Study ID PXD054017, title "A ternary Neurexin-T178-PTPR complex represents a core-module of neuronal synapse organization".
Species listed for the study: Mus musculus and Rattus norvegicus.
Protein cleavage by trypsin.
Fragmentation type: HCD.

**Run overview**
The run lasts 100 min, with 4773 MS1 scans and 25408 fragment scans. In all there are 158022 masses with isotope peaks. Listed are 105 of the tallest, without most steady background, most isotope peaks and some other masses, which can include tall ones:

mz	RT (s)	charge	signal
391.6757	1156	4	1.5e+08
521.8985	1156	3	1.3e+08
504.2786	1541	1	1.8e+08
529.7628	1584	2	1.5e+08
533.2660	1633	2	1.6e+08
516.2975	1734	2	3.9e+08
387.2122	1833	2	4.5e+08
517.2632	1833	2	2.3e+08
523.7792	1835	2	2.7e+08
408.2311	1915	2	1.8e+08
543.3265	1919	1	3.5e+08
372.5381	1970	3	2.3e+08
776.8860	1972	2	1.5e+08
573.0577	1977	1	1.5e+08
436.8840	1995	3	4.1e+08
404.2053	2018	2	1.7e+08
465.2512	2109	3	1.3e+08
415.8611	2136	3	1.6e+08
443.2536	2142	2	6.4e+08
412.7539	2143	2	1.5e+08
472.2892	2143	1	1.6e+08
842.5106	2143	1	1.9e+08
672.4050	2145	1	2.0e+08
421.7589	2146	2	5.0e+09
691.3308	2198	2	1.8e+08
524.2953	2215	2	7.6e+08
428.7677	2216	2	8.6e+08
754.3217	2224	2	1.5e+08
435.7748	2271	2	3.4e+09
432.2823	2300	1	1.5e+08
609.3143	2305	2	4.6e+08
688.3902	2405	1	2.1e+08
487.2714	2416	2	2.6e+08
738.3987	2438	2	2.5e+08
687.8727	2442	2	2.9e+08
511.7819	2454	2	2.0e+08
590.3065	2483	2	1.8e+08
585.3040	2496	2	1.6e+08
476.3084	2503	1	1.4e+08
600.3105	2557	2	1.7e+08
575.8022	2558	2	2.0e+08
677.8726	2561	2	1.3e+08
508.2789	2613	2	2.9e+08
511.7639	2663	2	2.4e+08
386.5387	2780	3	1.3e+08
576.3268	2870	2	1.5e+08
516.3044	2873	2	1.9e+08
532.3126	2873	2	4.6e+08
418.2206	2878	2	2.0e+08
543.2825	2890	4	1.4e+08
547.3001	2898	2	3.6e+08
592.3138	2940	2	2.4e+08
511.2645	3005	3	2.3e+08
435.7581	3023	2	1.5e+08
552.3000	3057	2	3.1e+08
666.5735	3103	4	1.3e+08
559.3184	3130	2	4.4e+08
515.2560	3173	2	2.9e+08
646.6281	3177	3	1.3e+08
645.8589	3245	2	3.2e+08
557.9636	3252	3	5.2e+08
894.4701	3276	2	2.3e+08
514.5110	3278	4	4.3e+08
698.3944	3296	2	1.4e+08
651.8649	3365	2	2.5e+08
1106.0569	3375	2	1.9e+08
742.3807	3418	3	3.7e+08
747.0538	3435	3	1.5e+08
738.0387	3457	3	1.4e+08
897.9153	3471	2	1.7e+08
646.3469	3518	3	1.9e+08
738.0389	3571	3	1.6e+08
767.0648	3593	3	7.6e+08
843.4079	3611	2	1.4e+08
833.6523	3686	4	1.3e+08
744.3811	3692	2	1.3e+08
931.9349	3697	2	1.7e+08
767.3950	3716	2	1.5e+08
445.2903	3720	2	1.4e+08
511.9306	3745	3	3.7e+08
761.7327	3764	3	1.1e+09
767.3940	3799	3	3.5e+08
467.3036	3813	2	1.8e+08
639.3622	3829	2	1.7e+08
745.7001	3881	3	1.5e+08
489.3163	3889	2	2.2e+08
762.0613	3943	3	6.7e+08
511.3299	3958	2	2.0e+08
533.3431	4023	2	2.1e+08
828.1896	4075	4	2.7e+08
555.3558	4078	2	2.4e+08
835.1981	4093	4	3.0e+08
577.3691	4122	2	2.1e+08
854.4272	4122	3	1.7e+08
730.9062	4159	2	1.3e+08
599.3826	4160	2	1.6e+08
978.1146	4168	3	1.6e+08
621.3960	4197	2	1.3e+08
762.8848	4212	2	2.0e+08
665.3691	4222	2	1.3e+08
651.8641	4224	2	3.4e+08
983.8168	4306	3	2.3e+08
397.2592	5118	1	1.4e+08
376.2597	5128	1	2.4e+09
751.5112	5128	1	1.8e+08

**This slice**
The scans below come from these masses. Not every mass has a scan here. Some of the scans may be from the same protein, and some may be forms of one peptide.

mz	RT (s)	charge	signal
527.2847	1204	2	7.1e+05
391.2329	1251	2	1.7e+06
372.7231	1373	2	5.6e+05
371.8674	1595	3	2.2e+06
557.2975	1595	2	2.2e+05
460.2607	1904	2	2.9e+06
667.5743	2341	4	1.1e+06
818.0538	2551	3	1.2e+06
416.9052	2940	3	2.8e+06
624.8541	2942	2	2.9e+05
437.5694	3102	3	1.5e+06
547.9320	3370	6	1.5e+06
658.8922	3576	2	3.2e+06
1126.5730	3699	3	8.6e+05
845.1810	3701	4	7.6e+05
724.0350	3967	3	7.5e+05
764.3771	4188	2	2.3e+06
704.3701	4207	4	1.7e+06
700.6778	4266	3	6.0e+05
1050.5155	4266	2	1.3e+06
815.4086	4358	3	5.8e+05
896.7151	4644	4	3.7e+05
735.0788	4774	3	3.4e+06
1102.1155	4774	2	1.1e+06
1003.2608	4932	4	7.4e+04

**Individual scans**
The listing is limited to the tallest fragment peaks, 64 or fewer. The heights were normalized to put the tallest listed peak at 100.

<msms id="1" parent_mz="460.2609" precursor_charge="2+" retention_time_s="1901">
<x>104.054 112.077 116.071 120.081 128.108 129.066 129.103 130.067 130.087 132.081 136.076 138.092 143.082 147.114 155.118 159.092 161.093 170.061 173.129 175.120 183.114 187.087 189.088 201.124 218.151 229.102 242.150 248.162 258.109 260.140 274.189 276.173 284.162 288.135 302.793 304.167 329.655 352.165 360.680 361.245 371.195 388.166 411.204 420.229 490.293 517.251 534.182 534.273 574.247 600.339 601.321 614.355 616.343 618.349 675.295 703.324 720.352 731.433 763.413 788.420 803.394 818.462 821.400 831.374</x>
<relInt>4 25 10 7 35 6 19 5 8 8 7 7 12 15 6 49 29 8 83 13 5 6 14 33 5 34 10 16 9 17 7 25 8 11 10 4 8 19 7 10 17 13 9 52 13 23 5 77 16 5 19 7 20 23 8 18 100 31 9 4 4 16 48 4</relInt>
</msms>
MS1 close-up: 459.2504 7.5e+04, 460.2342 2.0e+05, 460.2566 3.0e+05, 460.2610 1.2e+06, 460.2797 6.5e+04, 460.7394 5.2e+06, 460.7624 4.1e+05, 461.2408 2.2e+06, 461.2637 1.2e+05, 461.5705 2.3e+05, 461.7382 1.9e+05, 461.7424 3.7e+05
Interpretation: TSLQEITK - 0.99
Identified fragments: 147.114 = y1, 248.162 = y2, 361.245 = y3, 490.293 = y4, 618.349 = y5, 731.433 = y6, 818.462 = y7, 189.088 = b2, 129.103 = y1-H2O, 130.087 = y1-NH3, 600.339 = y5-H2O, 601.321 = y5-NH3, 284.162 = b3-H2O, 161.093 = a2

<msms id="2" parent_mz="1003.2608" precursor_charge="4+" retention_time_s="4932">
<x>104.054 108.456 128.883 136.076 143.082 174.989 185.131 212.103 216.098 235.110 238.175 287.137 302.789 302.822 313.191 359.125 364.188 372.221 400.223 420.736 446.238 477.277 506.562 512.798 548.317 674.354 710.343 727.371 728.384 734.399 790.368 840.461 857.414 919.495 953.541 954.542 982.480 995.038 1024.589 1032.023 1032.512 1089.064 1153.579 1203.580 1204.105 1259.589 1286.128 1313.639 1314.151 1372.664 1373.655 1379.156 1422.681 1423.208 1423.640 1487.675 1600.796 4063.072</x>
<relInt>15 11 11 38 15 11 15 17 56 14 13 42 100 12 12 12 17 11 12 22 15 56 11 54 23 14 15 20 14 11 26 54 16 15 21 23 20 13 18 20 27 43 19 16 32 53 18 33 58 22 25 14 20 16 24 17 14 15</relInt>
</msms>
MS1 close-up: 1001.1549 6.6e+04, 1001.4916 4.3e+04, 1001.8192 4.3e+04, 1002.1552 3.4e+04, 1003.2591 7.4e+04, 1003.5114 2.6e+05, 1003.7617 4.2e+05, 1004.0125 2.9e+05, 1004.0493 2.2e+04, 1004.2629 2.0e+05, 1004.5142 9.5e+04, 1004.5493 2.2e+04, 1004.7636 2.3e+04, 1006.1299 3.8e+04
Interpretation: SQAIQQALIAAASMGYTEIVSYLLDLPEKDEEEVER - 0.99
Identified fragments: 790.368 = y6, 1259.589 = y10, 1372.664 = y11, 1487.675 = y12, 1600.796 = y13, 857.414 = y14²⁺, 982.480 = y16²⁺, 1032.023 = y17²⁺, 1203.580 = y20²⁺, 1313.639 = y22²⁺, 1379.156 = y23²⁺, 1422.681 = y24²⁺, 216.098 = b2, 287.137 = b3, 400.223 = b4, 727.371 = b7, 840.461 = b8, 953.541 = b9, 1024.589 = b10, 710.343 = b7-NH3, 143.082 = internal AA, 185.131 = internal AI, 364.188 = internal SYL, 104.054 = imm(M), 136.076 = imm(Y), 954.542 = b9 isotope, 1314.151 = y22²⁺ isotope

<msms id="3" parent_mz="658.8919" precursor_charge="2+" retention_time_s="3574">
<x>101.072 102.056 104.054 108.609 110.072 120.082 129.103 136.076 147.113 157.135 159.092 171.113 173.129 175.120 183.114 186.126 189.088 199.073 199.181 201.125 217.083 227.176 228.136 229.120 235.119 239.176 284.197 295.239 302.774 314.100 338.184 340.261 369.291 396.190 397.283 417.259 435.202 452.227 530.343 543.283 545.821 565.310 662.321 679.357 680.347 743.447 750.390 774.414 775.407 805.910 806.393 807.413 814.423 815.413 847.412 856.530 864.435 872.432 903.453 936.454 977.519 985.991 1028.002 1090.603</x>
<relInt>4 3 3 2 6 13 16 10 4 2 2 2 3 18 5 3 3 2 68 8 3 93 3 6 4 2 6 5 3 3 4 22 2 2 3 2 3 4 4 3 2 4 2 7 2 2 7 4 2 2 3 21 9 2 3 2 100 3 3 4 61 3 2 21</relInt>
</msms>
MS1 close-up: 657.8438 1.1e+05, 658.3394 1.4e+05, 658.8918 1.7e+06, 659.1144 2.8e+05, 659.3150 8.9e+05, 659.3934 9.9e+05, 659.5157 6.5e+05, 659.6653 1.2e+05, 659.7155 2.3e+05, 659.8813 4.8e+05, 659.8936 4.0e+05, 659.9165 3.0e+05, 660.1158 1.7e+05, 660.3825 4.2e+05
Interpretation: LLILGGANINYR - 0.99
Identified fragments: 175.120 = y1, 338.184 = y2, 452.227 = y3, 565.310 = y4, 679.357 = y5, 750.390 = y6, 807.413 = y7, 864.435 = y8, 977.519 = y9, 1090.603 = y10, 227.176 = b2, 340.261 = b3, 435.202 = y3-NH3, 847.412 = y8-NH3, 199.181 = a2, 171.113 = internal LG, 228.136 = internal NI, 284.197 = internal ILG, 397.283 = internal LILG, 136.076 = imm(Y)

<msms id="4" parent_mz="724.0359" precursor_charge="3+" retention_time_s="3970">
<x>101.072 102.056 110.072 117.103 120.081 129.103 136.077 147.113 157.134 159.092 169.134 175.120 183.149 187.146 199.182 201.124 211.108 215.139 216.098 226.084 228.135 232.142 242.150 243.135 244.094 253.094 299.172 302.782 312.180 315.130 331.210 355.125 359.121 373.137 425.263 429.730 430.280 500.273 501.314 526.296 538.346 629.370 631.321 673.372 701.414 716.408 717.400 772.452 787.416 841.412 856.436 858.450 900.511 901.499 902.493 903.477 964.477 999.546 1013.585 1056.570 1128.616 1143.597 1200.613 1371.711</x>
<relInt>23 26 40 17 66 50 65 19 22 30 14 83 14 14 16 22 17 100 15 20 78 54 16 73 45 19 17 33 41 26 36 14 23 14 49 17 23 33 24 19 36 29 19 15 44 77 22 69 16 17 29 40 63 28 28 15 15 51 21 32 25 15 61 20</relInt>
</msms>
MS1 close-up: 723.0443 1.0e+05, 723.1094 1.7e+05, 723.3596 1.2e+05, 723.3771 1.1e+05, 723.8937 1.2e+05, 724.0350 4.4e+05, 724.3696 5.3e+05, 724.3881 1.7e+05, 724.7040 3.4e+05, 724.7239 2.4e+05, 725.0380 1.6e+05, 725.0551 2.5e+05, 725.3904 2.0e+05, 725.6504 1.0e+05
Interpretation: LEENEAIDQDLQAYILHR - 0.99
Identified fragments: 175.120 = y1, 312.180 = y2, 425.263 = y3, 538.346 = y4, 701.414 = y5, 772.452 = y6, 900.511 = y7, 1013.585 = y8, 1128.616 = y9, 1371.711 = y11, 964.477 = y16²⁺, 243.135 = b2, 215.139 = a2, 315.130 = internal NEA, 355.125 = internal EEN-H2O, 359.121 = internal DQD, 373.137 = internal EEN, 101.072 = imm(Q), 102.056 = imm(E), 110.072 = imm(H), 136.077 = imm(Y)

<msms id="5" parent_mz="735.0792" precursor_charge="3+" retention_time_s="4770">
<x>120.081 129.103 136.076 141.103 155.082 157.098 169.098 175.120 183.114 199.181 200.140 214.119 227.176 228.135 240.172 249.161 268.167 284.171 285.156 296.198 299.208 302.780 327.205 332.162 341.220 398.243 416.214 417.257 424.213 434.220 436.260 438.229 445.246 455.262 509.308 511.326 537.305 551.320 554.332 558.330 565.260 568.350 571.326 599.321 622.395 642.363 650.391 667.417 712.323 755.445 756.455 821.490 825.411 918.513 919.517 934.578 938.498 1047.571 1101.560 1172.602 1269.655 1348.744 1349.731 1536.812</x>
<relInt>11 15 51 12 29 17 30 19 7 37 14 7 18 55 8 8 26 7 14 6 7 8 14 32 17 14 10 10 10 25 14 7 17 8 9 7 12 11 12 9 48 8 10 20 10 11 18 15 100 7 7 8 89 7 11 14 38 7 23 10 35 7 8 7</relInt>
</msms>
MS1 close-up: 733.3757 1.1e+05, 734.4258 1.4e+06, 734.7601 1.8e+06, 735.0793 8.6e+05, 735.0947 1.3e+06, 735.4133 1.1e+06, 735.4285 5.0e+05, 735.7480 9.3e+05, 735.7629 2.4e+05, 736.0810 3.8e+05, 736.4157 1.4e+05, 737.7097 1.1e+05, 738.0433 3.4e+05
Interpretation: GVAVNLIPGLPAYILFMC(+57.02)VR - 0.99
Identified fragments: 175.120 = y1, 434.220 = y3, 565.260 = y4, 825.411 = y6, 938.498 = y7, 1101.560 = y8, 1172.602 = y9, 1269.655 = y10, 1536.812 = y13, 157.098 = b2, 228.135 = b3, 327.205 = b4, 554.332 = b6, 667.417 = b7, 821.490 = b9, 934.578 = b10, 537.305 = b6-NH3, 650.391 = b7-NH3, 129.103 = a2, 200.140 = a3, 299.208 = a4, 141.103 = internal PA-CO, 155.082 = internal PG, 169.098 = internal PA, 199.181 = internal LI-CO, 214.119 = internal VN, 227.176 = internal LI, 268.167 = internal IPG, 285.156 = internal AVN, 332.162 = internal PAY, 341.220 = internal NLI, 398.243 = internal AVNL, 436.260 = internal PGLPA, 445.246 = internal LPAY, 558.330 = internal PAYIL, 599.321 = internal PGLPAY, 120.081 = imm(F), 136.076 = imm(Y)

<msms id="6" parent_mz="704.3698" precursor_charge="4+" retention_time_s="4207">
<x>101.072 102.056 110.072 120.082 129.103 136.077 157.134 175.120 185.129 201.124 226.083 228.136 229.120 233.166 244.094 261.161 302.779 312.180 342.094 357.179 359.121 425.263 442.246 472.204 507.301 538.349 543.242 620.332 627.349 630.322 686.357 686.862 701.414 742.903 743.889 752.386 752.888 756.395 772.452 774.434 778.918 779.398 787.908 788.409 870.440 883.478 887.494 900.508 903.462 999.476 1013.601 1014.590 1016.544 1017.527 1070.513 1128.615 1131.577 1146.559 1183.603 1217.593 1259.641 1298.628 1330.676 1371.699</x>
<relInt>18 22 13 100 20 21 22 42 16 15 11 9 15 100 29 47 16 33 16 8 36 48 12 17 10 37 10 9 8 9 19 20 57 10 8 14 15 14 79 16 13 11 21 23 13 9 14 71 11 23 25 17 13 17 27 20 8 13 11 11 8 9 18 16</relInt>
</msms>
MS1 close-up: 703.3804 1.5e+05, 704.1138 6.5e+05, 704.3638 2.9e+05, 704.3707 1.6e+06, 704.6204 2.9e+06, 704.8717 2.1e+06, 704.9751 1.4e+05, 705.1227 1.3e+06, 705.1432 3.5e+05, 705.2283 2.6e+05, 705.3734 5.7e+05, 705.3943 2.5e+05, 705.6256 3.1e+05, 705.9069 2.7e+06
Against scan 4, this peptide measures about 644.36 Da heavier. The peaks in common include scan 4's y3, y4, y5, y6, y7, y8, y9 and y11. Moved by the same mass: that scan's b2 to 887.494 (b7 here).
Interpretation: IFLDRLEENEAIDQDLQAYILHR - 0.99
Identified fragments: 175.120 = y1, 312.180 = y2, 425.263 = y3, 538.349 = y4, 701.414 = y5, 772.452 = y6, 900.508 = y7, 1013.601 = y8, 507.301 = y8²⁺, 1128.615 = y9, 1371.699 = y11, 686.357 = y11²⁺, 742.903 = y12²⁺, 261.161 = b2, 887.494 = b7, 1016.544 = b8, 1259.641 = b10, 630.322 = b10²⁺, 1330.676 = b11, 883.478 = y7-NH3, 442.246 = y7-NH3²⁺, 620.332 = y10-NH3²⁺, 233.166 = a2, 157.134 = internal AI-CO, 185.129 = internal AI, 201.124 = internal LD-CO, 226.083 = internal EN-H2O, 229.120 = internal LD, 244.094 = internal EN, 357.179 = internal IDQ, 359.121 = internal DQD, 472.204 = internal IDQD, 101.072 = imm(Q), 102.056 = imm(E), 110.072 = imm(H), 120.082 = imm(F), 136.077 = imm(Y), 686.862 = y11²⁺ isotope

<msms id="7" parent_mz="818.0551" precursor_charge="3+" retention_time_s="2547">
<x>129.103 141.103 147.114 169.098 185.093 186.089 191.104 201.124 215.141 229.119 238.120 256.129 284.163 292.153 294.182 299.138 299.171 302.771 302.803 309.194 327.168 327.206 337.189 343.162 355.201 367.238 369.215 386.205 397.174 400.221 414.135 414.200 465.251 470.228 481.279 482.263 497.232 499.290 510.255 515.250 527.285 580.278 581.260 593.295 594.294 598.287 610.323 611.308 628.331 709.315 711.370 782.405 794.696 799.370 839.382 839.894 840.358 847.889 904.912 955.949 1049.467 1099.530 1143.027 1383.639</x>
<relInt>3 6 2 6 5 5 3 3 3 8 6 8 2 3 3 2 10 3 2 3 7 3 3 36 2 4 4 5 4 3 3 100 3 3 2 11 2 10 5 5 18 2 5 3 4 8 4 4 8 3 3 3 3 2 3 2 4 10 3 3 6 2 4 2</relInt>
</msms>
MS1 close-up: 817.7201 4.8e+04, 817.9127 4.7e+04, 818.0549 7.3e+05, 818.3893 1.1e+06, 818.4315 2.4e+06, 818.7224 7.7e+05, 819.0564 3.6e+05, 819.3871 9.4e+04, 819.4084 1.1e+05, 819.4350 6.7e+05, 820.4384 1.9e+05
Interpretation: APSVSTTNPSQGEDLKMDEGNFK - 0.99
Identified fragments: 147.114 = y1, 294.182 = y2, 465.251 = y4, 594.294 = y5, 709.315 = y6, 840.358 = y7, 799.370 = y14²⁺, 847.889 = y15²⁺, 904.912 = y16²⁺, 1049.467 = y19²⁺, 169.098 = b2, 256.129 = b3, 355.201 = b4, 129.103 = y1-H2O, 839.382 = y15-NH3²⁺, 238.120 = b3-H2O, 337.189 = b4-H2O, 141.103 = a2, 327.206 = a4

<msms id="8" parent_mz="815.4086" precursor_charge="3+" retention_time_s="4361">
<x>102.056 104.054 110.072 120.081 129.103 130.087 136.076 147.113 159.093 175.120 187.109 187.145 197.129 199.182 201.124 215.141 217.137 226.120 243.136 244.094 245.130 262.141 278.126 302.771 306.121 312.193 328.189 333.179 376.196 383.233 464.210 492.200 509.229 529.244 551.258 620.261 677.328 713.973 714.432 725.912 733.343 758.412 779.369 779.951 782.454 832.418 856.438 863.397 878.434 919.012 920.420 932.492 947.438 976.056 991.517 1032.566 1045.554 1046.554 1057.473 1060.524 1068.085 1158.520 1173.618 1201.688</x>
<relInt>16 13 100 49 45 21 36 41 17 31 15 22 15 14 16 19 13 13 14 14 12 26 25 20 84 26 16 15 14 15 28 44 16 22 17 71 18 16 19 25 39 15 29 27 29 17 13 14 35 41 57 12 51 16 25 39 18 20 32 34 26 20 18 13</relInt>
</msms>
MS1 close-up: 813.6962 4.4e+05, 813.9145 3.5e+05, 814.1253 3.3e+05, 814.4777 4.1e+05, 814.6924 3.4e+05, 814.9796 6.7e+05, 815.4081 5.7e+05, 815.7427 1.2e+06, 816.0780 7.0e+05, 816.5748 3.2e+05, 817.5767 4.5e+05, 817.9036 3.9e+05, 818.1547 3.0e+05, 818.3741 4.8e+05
Interpretation: (-17.03)-QGHWQIVDLLLTHGADVNMADK - 0.99
Identified fragments: 147.113 = y1, 262.141 = y2, 333.179 = y3, 677.328 = y6, 863.397 = y8, 920.420 = y9, 1057.473 = y10, 529.244 = y10²⁺, 1158.520 = y11, 856.438 = y16²⁺, 306.121 = b3, 492.200 = b4, 620.261 = b5, 733.343 = b6, 832.418 = b7, 947.438 = b8, 1060.524 = b9, 1173.618 = b10, 129.103 = y1-H2O, 130.087 = y1-NH3, 278.126 = a3, 187.145 = internal LT-CO, 197.129 = internal LT-H2O, 215.141 = internal LT, 244.094 = internal GAD, 328.189 = internal IVD, 509.229 = internal GHWQ, 104.054 = imm(M), 110.072 = imm(H), 159.093 = imm(W)

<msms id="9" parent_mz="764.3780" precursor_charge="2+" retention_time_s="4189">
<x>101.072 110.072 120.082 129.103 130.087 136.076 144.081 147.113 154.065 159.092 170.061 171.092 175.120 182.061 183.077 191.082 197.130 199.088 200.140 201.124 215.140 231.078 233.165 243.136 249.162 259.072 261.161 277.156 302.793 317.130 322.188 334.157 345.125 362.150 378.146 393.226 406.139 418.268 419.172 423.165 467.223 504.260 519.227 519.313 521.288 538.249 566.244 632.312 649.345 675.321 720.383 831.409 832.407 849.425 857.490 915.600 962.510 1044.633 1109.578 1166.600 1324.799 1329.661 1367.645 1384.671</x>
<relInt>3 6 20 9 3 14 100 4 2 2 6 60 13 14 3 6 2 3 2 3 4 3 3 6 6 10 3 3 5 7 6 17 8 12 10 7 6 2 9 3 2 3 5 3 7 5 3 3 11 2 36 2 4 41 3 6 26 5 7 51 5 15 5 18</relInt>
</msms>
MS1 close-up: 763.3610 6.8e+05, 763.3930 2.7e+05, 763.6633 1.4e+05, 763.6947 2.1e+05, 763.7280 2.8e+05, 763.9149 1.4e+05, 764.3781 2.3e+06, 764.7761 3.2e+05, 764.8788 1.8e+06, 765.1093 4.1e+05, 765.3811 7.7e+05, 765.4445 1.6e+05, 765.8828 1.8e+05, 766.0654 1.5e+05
Interpretation: (+27.99)-WFGFLEAQQAFR - 0.80
Identified fragments: 175.120 = y1, 322.188 = y2, 393.226 = y3, 521.288 = y4, 649.345 = y5, 720.383 = y6, 849.425 = y7, 962.510 = y8, 1109.578 = y9, 1166.600 = y10, 362.150 = b2, 419.172 = b3, 566.244 = b4, 504.260 = y4-NH3, 632.312 = y5-NH3, 831.409 = y7-H2O, 832.407 = y7-NH3, 334.157 = a2, 538.249 = a4, 215.140 = internal LE-CO, 233.165 = internal FL-CO, 243.136 = internal LE, 261.161 = internal FL, 101.072 = imm(Q), 120.082 = imm(F), 159.092 = imm(W)

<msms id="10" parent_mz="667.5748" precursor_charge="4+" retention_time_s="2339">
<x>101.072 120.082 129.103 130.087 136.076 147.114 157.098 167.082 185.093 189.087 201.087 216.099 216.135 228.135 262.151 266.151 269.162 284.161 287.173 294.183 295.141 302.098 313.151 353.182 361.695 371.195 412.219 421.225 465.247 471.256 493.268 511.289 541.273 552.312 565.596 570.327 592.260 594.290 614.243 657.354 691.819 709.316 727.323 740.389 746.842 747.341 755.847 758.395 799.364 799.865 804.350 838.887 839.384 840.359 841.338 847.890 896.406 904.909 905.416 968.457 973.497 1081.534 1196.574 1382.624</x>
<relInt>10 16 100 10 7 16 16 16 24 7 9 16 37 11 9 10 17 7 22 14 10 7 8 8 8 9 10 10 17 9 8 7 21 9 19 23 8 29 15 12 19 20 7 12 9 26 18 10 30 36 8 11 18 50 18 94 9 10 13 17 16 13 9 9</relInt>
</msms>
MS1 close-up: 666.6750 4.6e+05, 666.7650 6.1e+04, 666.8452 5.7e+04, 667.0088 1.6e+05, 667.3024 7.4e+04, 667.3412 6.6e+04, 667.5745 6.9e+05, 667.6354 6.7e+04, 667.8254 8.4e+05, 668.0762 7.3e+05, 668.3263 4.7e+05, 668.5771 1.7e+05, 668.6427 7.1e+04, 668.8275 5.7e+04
Compared with scan 7, the neutral mass is about 215.13 Da heavier. The peaks in common include that scan's y2, y4, y5, y6, y7, y14²⁺, y15²⁺ and y16²⁺. Moved by the same mass: that scan's b3 to 471.256 (b5 here), b4 to 570.327 (b6 here).
Interpretation: SKAPSVSTTNPSQGEDLKMDEGNFK - 0.99
Identified fragments: 147.114 = y1, 294.183 = y2, 465.247 = y4, 594.290 = y5, 709.316 = y6, 840.359 = y7, 968.457 = y8, 1081.534 = y9, 541.273 = y9²⁺, 1196.574 = y10, 1382.624 = y12, 691.819 = y12²⁺, 755.847 = y13²⁺, 799.364 = y14²⁺, 847.890 = y15²⁺, 565.596 = y15³⁺, 904.909 = y16²⁺, 216.135 = b2, 287.173 = b3, 471.256 = b5, 570.327 = b6, 657.354 = b7, 973.497 = b10, 129.103 = y1-H2O, 130.087 = y1-NH3, 746.842 = y13-H2O²⁺, 747.341 = y13-NH3²⁺, 838.887 = y15-H2O²⁺, 839.384 = y15-NH3²⁺, 896.406 = y16-NH3²⁺, 269.162 = b3-H2O, 552.312 = b6-H2O, 740.389 = b8-H2O, 371.195 = b8-NH3²⁺, 421.225 = b9-H2O²⁺, 157.098 = internal PS-CO, 167.082 = internal PS-H2O, 185.093 = internal PS, 189.087 = internal ST, 216.099 = internal TN, 266.151 = internal PSV-H2O, 284.161 = internal PSV, 295.141 = internal TNP-H2O, 302.098 = internal GED, 313.151 = internal TNP, 614.243 = internal PSQGED, 101.072 = imm(Q), 120.082 = imm(F), 799.865 = y14²⁺ isotope, 905.416 = y16²⁺ isotope

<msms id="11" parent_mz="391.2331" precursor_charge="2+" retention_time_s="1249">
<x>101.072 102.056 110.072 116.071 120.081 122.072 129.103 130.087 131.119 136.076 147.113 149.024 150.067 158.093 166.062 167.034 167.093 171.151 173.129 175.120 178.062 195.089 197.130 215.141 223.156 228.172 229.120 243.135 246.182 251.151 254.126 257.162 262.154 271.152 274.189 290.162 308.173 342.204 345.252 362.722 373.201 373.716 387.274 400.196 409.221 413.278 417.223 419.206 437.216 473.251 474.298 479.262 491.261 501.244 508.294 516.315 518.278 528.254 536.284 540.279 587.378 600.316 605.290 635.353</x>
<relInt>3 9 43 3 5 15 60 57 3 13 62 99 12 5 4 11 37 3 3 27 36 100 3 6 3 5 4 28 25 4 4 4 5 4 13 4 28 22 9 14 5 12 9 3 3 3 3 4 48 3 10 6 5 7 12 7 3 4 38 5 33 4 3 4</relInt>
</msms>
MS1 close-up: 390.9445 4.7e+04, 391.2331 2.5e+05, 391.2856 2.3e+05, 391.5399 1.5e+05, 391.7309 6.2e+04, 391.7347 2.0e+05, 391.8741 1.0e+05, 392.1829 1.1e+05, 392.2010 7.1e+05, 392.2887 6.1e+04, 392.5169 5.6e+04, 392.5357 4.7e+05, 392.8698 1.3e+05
Interpretation: GHLEVVK - 0.95; GHIEVVK - 0.05
Identified fragments, assuming the first: 147.113 = y1, 246.182 = y2, 345.252 = y3, 474.298 = y4, 587.378 = y5, 362.722 = y6²⁺, 195.089 = b2, 308.173 = b3, 437.216 = b4, 536.284 = b5, 635.353 = b6, 129.103 = y1-H2O, 130.087 = y1-NH3, 228.172 = y2-H2O, 290.162 = b3-H2O, 419.206 = b4-H2O, 518.278 = b5-H2O, 167.093 = a2, 409.221 = a4, 215.141 = internal LE-CO, 223.156 = internal HL-CO, 229.120 = internal EV, 243.135 = internal LE, 251.151 = internal HL, 342.204 = internal LEV, 479.262 = internal HLEV, 102.056 = imm(E), 110.072 = imm(H)

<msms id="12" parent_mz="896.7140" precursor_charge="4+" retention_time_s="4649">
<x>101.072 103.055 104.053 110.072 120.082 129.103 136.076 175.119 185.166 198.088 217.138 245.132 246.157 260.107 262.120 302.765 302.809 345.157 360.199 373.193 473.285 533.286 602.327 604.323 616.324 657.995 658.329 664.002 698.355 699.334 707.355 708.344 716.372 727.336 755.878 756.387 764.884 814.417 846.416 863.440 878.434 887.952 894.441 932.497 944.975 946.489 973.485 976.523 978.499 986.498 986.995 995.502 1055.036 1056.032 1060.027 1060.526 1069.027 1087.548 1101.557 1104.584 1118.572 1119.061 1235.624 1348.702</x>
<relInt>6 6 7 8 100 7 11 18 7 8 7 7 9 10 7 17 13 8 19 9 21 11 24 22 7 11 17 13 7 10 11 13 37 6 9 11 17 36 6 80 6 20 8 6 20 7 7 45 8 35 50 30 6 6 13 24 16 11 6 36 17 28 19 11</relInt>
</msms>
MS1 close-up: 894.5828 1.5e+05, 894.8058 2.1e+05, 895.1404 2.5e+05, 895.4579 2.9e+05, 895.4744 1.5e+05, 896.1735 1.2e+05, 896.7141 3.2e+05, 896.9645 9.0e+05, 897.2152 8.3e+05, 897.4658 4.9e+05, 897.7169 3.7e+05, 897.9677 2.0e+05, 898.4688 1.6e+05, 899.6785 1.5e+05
Interpretation: NAPLHAPPSEHYTIVFNTFVLMQLFNEINAR - 0.99
Identified fragments: 175.119 = y1, 246.157 = y2, 360.199 = y3, 473.285 = y4, 602.327 = y5, 716.372 = y6, 863.440 = y7, 976.523 = y8, 1104.584 = y9, 1235.624 = y10, 1348.702 = y11, 533.286 = b5, 604.323 = b6, 708.344 = b13²⁺, 764.884 = b14²⁺, 814.417 = b15²⁺, 887.952 = b16²⁺, 944.975 = b17²⁺, 995.502 = b18²⁺, 664.002 = b18³⁺, 1069.027 = b19²⁺, 1118.572 = b20²⁺, 698.355 = y6-H2O, 846.416 = y7-NH3, 1087.548 = y9-NH3, 755.878 = b14-H2O²⁺, 986.498 = b18-H2O²⁺, 1060.027 = b19-H2O²⁺, 1060.526 = b19-NH3²⁺, 217.138 = internal LM-CO, 245.132 = internal LM, 260.107 = internal MQ, 262.120 = internal FN, 373.193 = internal LMQ, 101.072 = imm(Q), 104.053 = imm(M), 110.072 = imm(H), 120.082 = imm(F), 136.076 = imm(Y), 986.995 = b18-H2O²⁺ isotope

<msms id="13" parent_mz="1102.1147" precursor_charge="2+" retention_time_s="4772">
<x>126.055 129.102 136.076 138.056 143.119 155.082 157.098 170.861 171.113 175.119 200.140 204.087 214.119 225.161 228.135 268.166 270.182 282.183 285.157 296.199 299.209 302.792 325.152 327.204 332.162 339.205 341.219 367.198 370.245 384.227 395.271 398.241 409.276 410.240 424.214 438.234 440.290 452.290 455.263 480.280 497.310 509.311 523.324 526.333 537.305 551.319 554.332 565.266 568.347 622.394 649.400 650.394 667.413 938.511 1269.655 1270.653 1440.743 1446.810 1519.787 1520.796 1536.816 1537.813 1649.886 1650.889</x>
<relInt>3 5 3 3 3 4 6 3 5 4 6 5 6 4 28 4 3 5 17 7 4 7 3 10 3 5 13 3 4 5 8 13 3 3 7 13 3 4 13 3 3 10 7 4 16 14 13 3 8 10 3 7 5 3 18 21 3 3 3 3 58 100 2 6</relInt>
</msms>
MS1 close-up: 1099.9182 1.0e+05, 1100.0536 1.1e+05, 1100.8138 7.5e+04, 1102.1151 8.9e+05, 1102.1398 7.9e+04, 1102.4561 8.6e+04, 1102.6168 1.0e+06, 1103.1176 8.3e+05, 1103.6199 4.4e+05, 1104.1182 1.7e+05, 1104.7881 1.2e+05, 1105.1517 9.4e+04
Same neutral mass as scan 5, in a different charge state and at about the same time. The peaks in common include scan 5's b3, b4, b6, b7, y1, y4, y10 and y13.
Interpretation: GVAVNLIPGLPAYILFMC(+57.02)VR - 0.90
Identified fragments: 175.119 = y1, 565.266 = y4, 1269.655 = y10, 1536.816 = y13, 1649.886 = y14, 157.098 = b2, 228.135 = b3, 327.204 = b4, 554.332 = b6, 667.413 = b7, 1519.787 = y13-NH3, 537.305 = b6-NH3, 649.400 = b7-H2O, 650.394 = b7-NH3, 129.102 = a2, 200.140 = a3, 299.209 = a4, 268.166 = internal IPG, 270.182 = internal VAV, 282.183 = internal LPA, 285.157 = internal AVN, 332.162 = internal PAY, 339.205 = internal GLPA, 341.219 = internal NLI, 384.227 = internal VAVN, 398.241 = internal AVNL, 440.290 = internal VNLI, 136.076 = imm(Y), 1270.653 = y10 isotope, 1520.796 = y13-NH3 isotope, 1537.813 = y13 isotope

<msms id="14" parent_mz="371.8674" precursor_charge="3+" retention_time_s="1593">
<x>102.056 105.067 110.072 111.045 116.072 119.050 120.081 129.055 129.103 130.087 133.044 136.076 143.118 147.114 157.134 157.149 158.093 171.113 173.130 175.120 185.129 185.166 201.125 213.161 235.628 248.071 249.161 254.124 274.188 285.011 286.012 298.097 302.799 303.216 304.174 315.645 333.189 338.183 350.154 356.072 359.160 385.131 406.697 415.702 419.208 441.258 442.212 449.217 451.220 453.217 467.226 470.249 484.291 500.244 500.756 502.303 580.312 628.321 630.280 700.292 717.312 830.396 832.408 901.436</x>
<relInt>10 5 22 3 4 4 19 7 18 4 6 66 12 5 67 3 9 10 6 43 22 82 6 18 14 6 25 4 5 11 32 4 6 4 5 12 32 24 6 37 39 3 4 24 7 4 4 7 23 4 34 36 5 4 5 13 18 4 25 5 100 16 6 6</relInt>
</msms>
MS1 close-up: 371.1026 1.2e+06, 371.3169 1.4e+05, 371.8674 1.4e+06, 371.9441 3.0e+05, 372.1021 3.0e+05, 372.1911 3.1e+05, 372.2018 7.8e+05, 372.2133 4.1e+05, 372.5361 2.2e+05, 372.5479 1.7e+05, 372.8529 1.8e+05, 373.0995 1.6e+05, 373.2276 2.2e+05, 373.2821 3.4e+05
Interpretation: LVALSC(+57.02)HGTR - 0.99
Identified fragments: 175.120 = y1, 333.189 = y3, 470.249 = y4, 235.628 = y4²⁺, 630.280 = y5, 315.645 = y5²⁺, 717.312 = y6, 359.160 = y6²⁺, 830.396 = y7, 415.702 = y7²⁺, 901.436 = y8, 451.220 = y8²⁺, 500.756 = y9²⁺, 213.161 = b2, 158.093 = y1-NH3, 700.292 = y6-NH3, 350.154 = y6-H2O²⁺, 406.697 = y7-H2O²⁺, 442.212 = y8-H2O²⁺, 185.166 = a2, 143.118 = internal VA-CO, 157.134 = internal AL-CO, 171.113 = internal VA, 173.130 = internal LS-CO, 185.129 = internal AL, 201.125 = internal LS, 248.071 = internal SC(+57.02), 298.097 = internal C(+57.02)H, 385.131 = internal SC(+57.02)H, 110.072 = imm(H), 133.044 = imm(C(cam))

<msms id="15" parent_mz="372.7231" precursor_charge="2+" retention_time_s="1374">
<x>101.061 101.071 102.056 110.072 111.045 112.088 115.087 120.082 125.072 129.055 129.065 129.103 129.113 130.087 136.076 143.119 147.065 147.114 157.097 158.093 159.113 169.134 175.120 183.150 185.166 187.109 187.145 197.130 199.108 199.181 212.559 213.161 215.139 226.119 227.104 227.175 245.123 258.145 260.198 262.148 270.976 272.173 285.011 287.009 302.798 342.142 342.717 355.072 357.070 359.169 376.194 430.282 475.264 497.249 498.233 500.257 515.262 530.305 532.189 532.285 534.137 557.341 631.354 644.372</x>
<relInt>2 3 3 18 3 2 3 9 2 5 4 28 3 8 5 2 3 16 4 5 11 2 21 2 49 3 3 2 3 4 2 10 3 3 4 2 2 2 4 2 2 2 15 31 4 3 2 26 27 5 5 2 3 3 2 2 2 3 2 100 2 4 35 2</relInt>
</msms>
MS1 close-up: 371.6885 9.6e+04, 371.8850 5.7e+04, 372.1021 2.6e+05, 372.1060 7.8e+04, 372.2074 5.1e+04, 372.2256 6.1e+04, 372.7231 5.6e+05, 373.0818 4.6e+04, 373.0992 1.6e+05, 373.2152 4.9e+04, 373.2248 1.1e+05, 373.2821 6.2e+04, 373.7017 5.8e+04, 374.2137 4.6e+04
Interpretation: IVGVNSR - 0.99
Identified fragments: 175.120 = y1, 376.194 = y3, 475.264 = y4, 532.285 = y5, 631.354 = y6, 213.161 = b2, 158.093 = y1-NH3, 245.123 = y2-NH3, 359.169 = y3-NH3, 515.262 = y5-NH3, 185.166 = a2, 129.103 = internal VG-CO, 157.097 = internal VG, 112.088 = imm(R-NH3), 129.113 = imm(R)

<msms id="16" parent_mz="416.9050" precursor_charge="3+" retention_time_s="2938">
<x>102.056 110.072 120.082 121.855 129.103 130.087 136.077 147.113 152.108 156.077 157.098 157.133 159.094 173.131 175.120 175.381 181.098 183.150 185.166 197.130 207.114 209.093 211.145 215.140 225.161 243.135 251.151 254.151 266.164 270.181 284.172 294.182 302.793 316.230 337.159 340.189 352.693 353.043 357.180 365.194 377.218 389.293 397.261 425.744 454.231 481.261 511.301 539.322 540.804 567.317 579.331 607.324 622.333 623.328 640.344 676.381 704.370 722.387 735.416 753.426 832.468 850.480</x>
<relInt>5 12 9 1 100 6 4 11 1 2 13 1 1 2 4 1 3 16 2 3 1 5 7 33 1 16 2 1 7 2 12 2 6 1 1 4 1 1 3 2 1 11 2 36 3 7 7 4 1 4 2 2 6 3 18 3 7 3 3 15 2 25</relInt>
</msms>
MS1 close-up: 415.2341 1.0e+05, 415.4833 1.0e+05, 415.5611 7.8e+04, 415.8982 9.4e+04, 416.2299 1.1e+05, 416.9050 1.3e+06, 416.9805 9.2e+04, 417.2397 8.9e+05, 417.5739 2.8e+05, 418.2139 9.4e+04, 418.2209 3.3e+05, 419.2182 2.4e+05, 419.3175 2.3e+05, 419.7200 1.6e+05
Interpretation: GVLEPLENLHK - 0.99
Identified fragments: 147.113 = y1, 284.172 = y2, 397.261 = y3, 511.301 = y4, 640.344 = y5, 753.426 = y6, 377.218 = y6²⁺, 850.480 = y7, 425.744 = y7²⁺, 157.098 = b2, 270.181 = b3, 130.087 = y1-NH3, 266.164 = y2-H2O, 622.333 = y5-H2O, 735.416 = y6-H2O, 832.468 = y7-H2O, 481.261 = y8-H2O²⁺, 129.103 = a2, 183.150 = internal PL-CO, 211.145 = internal PL, 215.140 = internal LE-CO, 243.135 = internal LE, 251.151 = internal LH, 340.189 = internal LEP, 357.180 = internal LEN, 365.194 = internal NLH, 454.231 = internal PLEN, 567.317 = internal PLENL, 704.370 = internal PLENLH, 102.056 = imm(E), 110.072 = imm(H)

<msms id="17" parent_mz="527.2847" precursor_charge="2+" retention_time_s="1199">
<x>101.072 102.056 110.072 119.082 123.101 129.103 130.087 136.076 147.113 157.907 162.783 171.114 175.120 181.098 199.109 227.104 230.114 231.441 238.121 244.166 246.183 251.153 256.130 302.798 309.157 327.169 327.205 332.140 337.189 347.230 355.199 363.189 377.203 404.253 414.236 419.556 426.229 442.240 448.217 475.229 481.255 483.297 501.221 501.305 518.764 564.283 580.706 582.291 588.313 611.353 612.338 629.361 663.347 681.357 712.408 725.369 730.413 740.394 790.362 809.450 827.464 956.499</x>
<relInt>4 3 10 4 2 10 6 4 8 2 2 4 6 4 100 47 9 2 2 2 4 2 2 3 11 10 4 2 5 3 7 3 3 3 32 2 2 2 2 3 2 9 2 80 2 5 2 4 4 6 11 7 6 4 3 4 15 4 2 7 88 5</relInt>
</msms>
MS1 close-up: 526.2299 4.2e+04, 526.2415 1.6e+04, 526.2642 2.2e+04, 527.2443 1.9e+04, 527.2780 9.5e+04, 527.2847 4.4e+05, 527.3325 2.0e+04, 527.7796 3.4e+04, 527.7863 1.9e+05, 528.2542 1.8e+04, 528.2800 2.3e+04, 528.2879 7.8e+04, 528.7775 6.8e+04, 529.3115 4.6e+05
Interpretation: PEPTQPGTVK - 0.99
Identified fragments: 147.113 = y1, 246.183 = y2, 347.230 = y3, 404.253 = y4, 501.305 = y5, 251.153 = y5²⁺, 629.361 = y6, 730.413 = y7, 827.464 = y8, 414.236 = y8²⁺, 956.499 = y9, 227.104 = b2, 129.103 = y1-H2O, 130.087 = y1-NH3, 483.297 = y5-H2O, 611.353 = y6-H2O, 612.338 = y6-NH3, 712.408 = y7-H2O, 809.450 = y8-H2O, 199.109 = a2, 230.114 = internal TQ, 238.121 = internal PGT-H2O, 256.130 = internal PGT, 309.157 = internal PTQ-H2O, 327.169 = internal PTQ, 355.199 = internal PGTV, 582.291 = internal PTQPGT, 101.072 = imm(Q), 102.056 = imm(E)

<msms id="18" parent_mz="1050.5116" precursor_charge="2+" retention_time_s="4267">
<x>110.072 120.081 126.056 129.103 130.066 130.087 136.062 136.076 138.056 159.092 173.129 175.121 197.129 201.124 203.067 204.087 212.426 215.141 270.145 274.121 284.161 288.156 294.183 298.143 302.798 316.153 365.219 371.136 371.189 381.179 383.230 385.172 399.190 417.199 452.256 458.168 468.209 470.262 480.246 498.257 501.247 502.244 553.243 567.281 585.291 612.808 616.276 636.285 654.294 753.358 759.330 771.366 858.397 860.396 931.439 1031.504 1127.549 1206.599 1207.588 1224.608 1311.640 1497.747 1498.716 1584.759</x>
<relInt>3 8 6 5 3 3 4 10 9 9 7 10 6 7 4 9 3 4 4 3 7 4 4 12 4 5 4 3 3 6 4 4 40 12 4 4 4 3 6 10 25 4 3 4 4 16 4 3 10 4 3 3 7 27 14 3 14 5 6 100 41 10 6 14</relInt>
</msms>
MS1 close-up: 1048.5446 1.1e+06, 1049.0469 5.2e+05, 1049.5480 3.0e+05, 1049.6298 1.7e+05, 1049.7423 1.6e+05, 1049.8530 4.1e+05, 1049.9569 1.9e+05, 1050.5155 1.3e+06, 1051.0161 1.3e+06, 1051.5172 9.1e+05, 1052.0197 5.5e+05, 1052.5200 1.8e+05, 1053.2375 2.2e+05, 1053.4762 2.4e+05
Interpretation: DSLTVSWSPPVAPFDYYR - 0.99
Identified fragments: 175.121 = y1, 501.247 = y3, 616.276 = y4, 860.396 = y6, 931.439 = y7, 1127.549 = y9, 1224.608 = y10, 612.808 = y10²⁺, 1311.640 = y11, 1584.759 = y13, 203.067 = b2, 316.153 = b3, 417.199 = b4, 1206.599 = y10-H2O, 1207.588 = y10-NH3, 298.143 = b3-H2O, 399.190 = b4-H2O, 498.257 = b5-H2O, 585.291 = b6-H2O, 771.366 = b7-H2O, 858.397 = b8-H2O, 288.156 = a3, 173.129 = internal SL-CO, 197.129 = internal PV, 201.124 = internal SL, 215.141 = internal LT, 274.121 = internal SW, 294.183 = internal PPV, 365.219 = internal PPVA, 120.081 = imm(F), 136.076 = imm(Y), 159.092 = imm(W)

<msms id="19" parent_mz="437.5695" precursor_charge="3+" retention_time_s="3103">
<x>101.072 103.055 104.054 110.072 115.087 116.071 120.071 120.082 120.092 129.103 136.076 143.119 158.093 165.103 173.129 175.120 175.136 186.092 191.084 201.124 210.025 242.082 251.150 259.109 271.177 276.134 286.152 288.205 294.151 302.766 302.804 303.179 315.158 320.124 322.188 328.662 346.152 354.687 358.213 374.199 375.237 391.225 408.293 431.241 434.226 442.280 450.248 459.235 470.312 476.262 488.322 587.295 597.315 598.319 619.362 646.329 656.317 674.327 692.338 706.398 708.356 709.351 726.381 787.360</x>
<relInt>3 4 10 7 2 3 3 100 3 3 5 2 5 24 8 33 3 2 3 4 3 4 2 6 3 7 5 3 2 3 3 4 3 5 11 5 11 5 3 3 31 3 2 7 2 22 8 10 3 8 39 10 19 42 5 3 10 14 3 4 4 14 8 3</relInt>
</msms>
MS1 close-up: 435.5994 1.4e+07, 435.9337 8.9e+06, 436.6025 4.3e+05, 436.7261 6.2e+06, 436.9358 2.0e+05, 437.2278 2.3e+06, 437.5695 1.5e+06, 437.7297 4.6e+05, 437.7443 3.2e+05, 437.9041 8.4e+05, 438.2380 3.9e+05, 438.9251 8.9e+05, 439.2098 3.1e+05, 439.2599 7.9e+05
Interpretation: EPHLQSMLSLR - 0.98
Identified fragments: 175.120 = y1, 288.205 = y2, 375.237 = y3, 488.322 = y4, 619.362 = y5, 706.398 = y6, 692.338 = b6, 158.093 = y1-NH3, 271.177 = y2-NH3, 358.213 = y3-NH3, 470.312 = y4-H2O, 346.152 = b3-H2O, 459.235 = b4-H2O, 587.295 = b5-H2O, 294.151 = b5-H2O²⁺, 674.327 = b6-H2O, 476.262 = internal PHLQ, 101.072 = imm(Q), 104.054 = imm(M), 110.072 = imm(H)

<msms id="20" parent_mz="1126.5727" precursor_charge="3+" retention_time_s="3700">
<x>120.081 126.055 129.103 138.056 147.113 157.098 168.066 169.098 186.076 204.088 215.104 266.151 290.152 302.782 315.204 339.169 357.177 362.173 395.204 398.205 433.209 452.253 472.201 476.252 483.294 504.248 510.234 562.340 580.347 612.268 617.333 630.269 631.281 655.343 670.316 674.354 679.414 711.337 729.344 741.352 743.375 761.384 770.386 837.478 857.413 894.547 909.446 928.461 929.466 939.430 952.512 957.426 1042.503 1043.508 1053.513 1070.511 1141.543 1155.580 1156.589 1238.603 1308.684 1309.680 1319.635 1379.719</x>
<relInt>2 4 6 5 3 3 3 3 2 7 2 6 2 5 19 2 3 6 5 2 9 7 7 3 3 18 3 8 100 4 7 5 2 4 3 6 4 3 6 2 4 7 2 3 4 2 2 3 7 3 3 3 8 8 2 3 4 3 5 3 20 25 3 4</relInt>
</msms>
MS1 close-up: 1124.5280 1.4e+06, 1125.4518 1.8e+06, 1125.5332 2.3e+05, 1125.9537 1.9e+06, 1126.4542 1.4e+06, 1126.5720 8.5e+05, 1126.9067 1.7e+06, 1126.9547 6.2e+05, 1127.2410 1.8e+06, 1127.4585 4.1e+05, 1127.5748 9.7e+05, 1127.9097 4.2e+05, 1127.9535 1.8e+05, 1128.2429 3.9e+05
Interpretation: DVFAALGSPAPATGASGQASELAPSTADSAVPPAPAK - 0.90
Identified fragments: 147.113 = y1, 315.204 = y3, 483.294 = y5, 580.347 = y6, 679.414 = y7, 837.478 = y9, 952.512 = y10, 1308.684 = y14, 1379.719 = y15, 215.104 = b2, 362.173 = b3, 433.209 = b4, 504.248 = b5, 617.333 = b6, 674.354 = b7, 761.384 = b8, 929.466 = b10, 129.103 = y1-H2O, 1053.513 = y23-NH3²⁺, 743.375 = b8-H2O, 476.252 = a5, 169.098 = internal PA, 266.151 = internal PAP, 290.152 = internal FAA, 357.177 = internal APST, 398.205 = internal PATGA, 120.081 = imm(F), 1309.680 = y14 isotope

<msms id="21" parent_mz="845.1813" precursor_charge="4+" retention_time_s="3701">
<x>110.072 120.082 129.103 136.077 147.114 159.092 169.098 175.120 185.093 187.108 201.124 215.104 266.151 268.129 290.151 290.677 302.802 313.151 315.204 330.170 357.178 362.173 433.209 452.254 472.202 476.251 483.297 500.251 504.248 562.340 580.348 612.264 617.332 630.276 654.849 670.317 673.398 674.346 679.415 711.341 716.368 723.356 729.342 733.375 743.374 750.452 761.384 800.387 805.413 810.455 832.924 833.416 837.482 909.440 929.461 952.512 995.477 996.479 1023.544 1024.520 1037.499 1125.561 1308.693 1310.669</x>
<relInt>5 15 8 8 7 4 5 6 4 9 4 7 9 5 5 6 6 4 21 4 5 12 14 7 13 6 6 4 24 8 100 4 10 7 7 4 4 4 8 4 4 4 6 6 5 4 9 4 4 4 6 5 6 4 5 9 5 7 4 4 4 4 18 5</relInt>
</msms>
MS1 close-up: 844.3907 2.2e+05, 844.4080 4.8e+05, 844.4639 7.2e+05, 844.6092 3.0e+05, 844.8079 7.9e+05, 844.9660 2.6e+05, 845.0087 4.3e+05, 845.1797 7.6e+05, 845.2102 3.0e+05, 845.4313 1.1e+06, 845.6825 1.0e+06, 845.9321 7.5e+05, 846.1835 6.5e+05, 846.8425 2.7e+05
Same neutral mass as scan 20, in a different charge state and at about the same time. Recurring here: scan 20's y1, y3, y5, y6, y7, y9, y10 and y14.
Interpretation: DVFAALGSPAPATGASGQASELAPSTADSAVPPAPAK - 0.99
Identified fragments: 147.114 = y1, 315.204 = y3, 483.297 = y5, 580.348 = y6, 290.677 = y6²⁺, 679.415 = y7, 750.452 = y8, 837.482 = y9, 952.512 = y10, 1023.544 = y11, 1308.693 = y14, 654.849 = y14²⁺, 215.104 = b2, 362.173 = b3, 433.209 = b4, 504.248 = b5, 617.332 = b6, 674.346 = b7, 761.384 = b8, 129.103 = y1-H2O, 201.124 = y2-NH3, 743.374 = b8-H2O, 187.108 = a2, 476.251 = a5, 169.098 = internal PA, 185.093 = internal SP, 266.151 = internal PAP, 290.151 = internal FAA, 313.151 = internal GSPA, 330.170 = internal SEL, 357.178 = internal APST, 472.202 = internal PSTAD, 120.082 = imm(F)

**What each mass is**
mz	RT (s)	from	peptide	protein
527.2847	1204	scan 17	PEPTQPGTVK	Ncam1
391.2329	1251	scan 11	GHLEVVK	Tanc2 (or a close relative)
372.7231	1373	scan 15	IVGVNSR	Arhgap26
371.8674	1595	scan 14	LVALSC(+57.02)HGTR	Tanc2
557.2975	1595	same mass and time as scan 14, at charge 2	LVALSC(+57.02)HGTR	Tanc2
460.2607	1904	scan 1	TSLQEITK	Tanc2
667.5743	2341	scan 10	SKAPSVSTTNPSQGEDLKMDEGNFK	Ncam1
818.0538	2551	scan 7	APSVSTTNPSQGEDLKMDEGNFK	Ncam1
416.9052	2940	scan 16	GVLEPLENLHK	Tanc2
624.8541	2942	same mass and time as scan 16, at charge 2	GVLEPLENLHK	Tanc2
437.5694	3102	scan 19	EPHLQSMLSLR	Tanc2
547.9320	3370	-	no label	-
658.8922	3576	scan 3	LLILGGANINYR	Tanc2
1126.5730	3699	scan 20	DVFAALGSPAPATGASGQASELAPSTADSAVPPAPAK	Ncam1
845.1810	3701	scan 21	DVFAALGSPAPATGASGQASELAPSTADSAVPPAPAK	Ncam1
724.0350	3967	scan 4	LEENEAIDQDLQAYILHR	Tanc2
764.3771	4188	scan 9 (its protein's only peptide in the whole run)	(+27.99)-WFGFLEAQQAFR (uncertain)	Eprs1, if the peptide is right (rests on one peptide)
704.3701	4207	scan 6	IFLDRLEENEAIDQDLQAYILHR	Tanc2
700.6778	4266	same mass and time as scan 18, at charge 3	DSLTVSWSPPVAPFDYYR	Tnr
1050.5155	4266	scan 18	DSLTVSWSPPVAPFDYYR	Tnr
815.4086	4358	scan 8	(-17.03)-QGHWQIVDLLLTHGADVNMADK	Tanc2
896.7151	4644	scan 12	NAPLHAPPSEHYTIVFNTFVLMQLFNEINAR	Atp2b1
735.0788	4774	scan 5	GVAVNLIPGLPAYILFMC(+57.02)VR	Myo5a
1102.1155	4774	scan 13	GVAVNLIPGLPAYILFMC(+57.02)VR	Myo5a
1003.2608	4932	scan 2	SQAIQQALIAAASMGYTEIVSYLLDLPEKDEEEVER	Tanc2

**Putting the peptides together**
- Scans 1, 2, 3, 4, 6, 8, 11, 14, 16 and 19: 10 peptides of Protein TANC2 (Tanc2, F1LTE0, Rattus norvegicus). These scans cover residues 383-392, 495-505, 518-528, 581-588, 595-617, 868-879, 962-968, 988-1023 and 1077-1098 of its 1992 residues. 1 of the peptides could also come from a close relative.
- Scans 7, 10, 17, 20 and 21: 4 peptides of Neural cell adhesion molecule 1 (Ncam1, A0A8I6ACD2, Rattus norvegicus). These scans cover residues 986-995, 1009-1033 and 1042-1078 of its 1119 residues.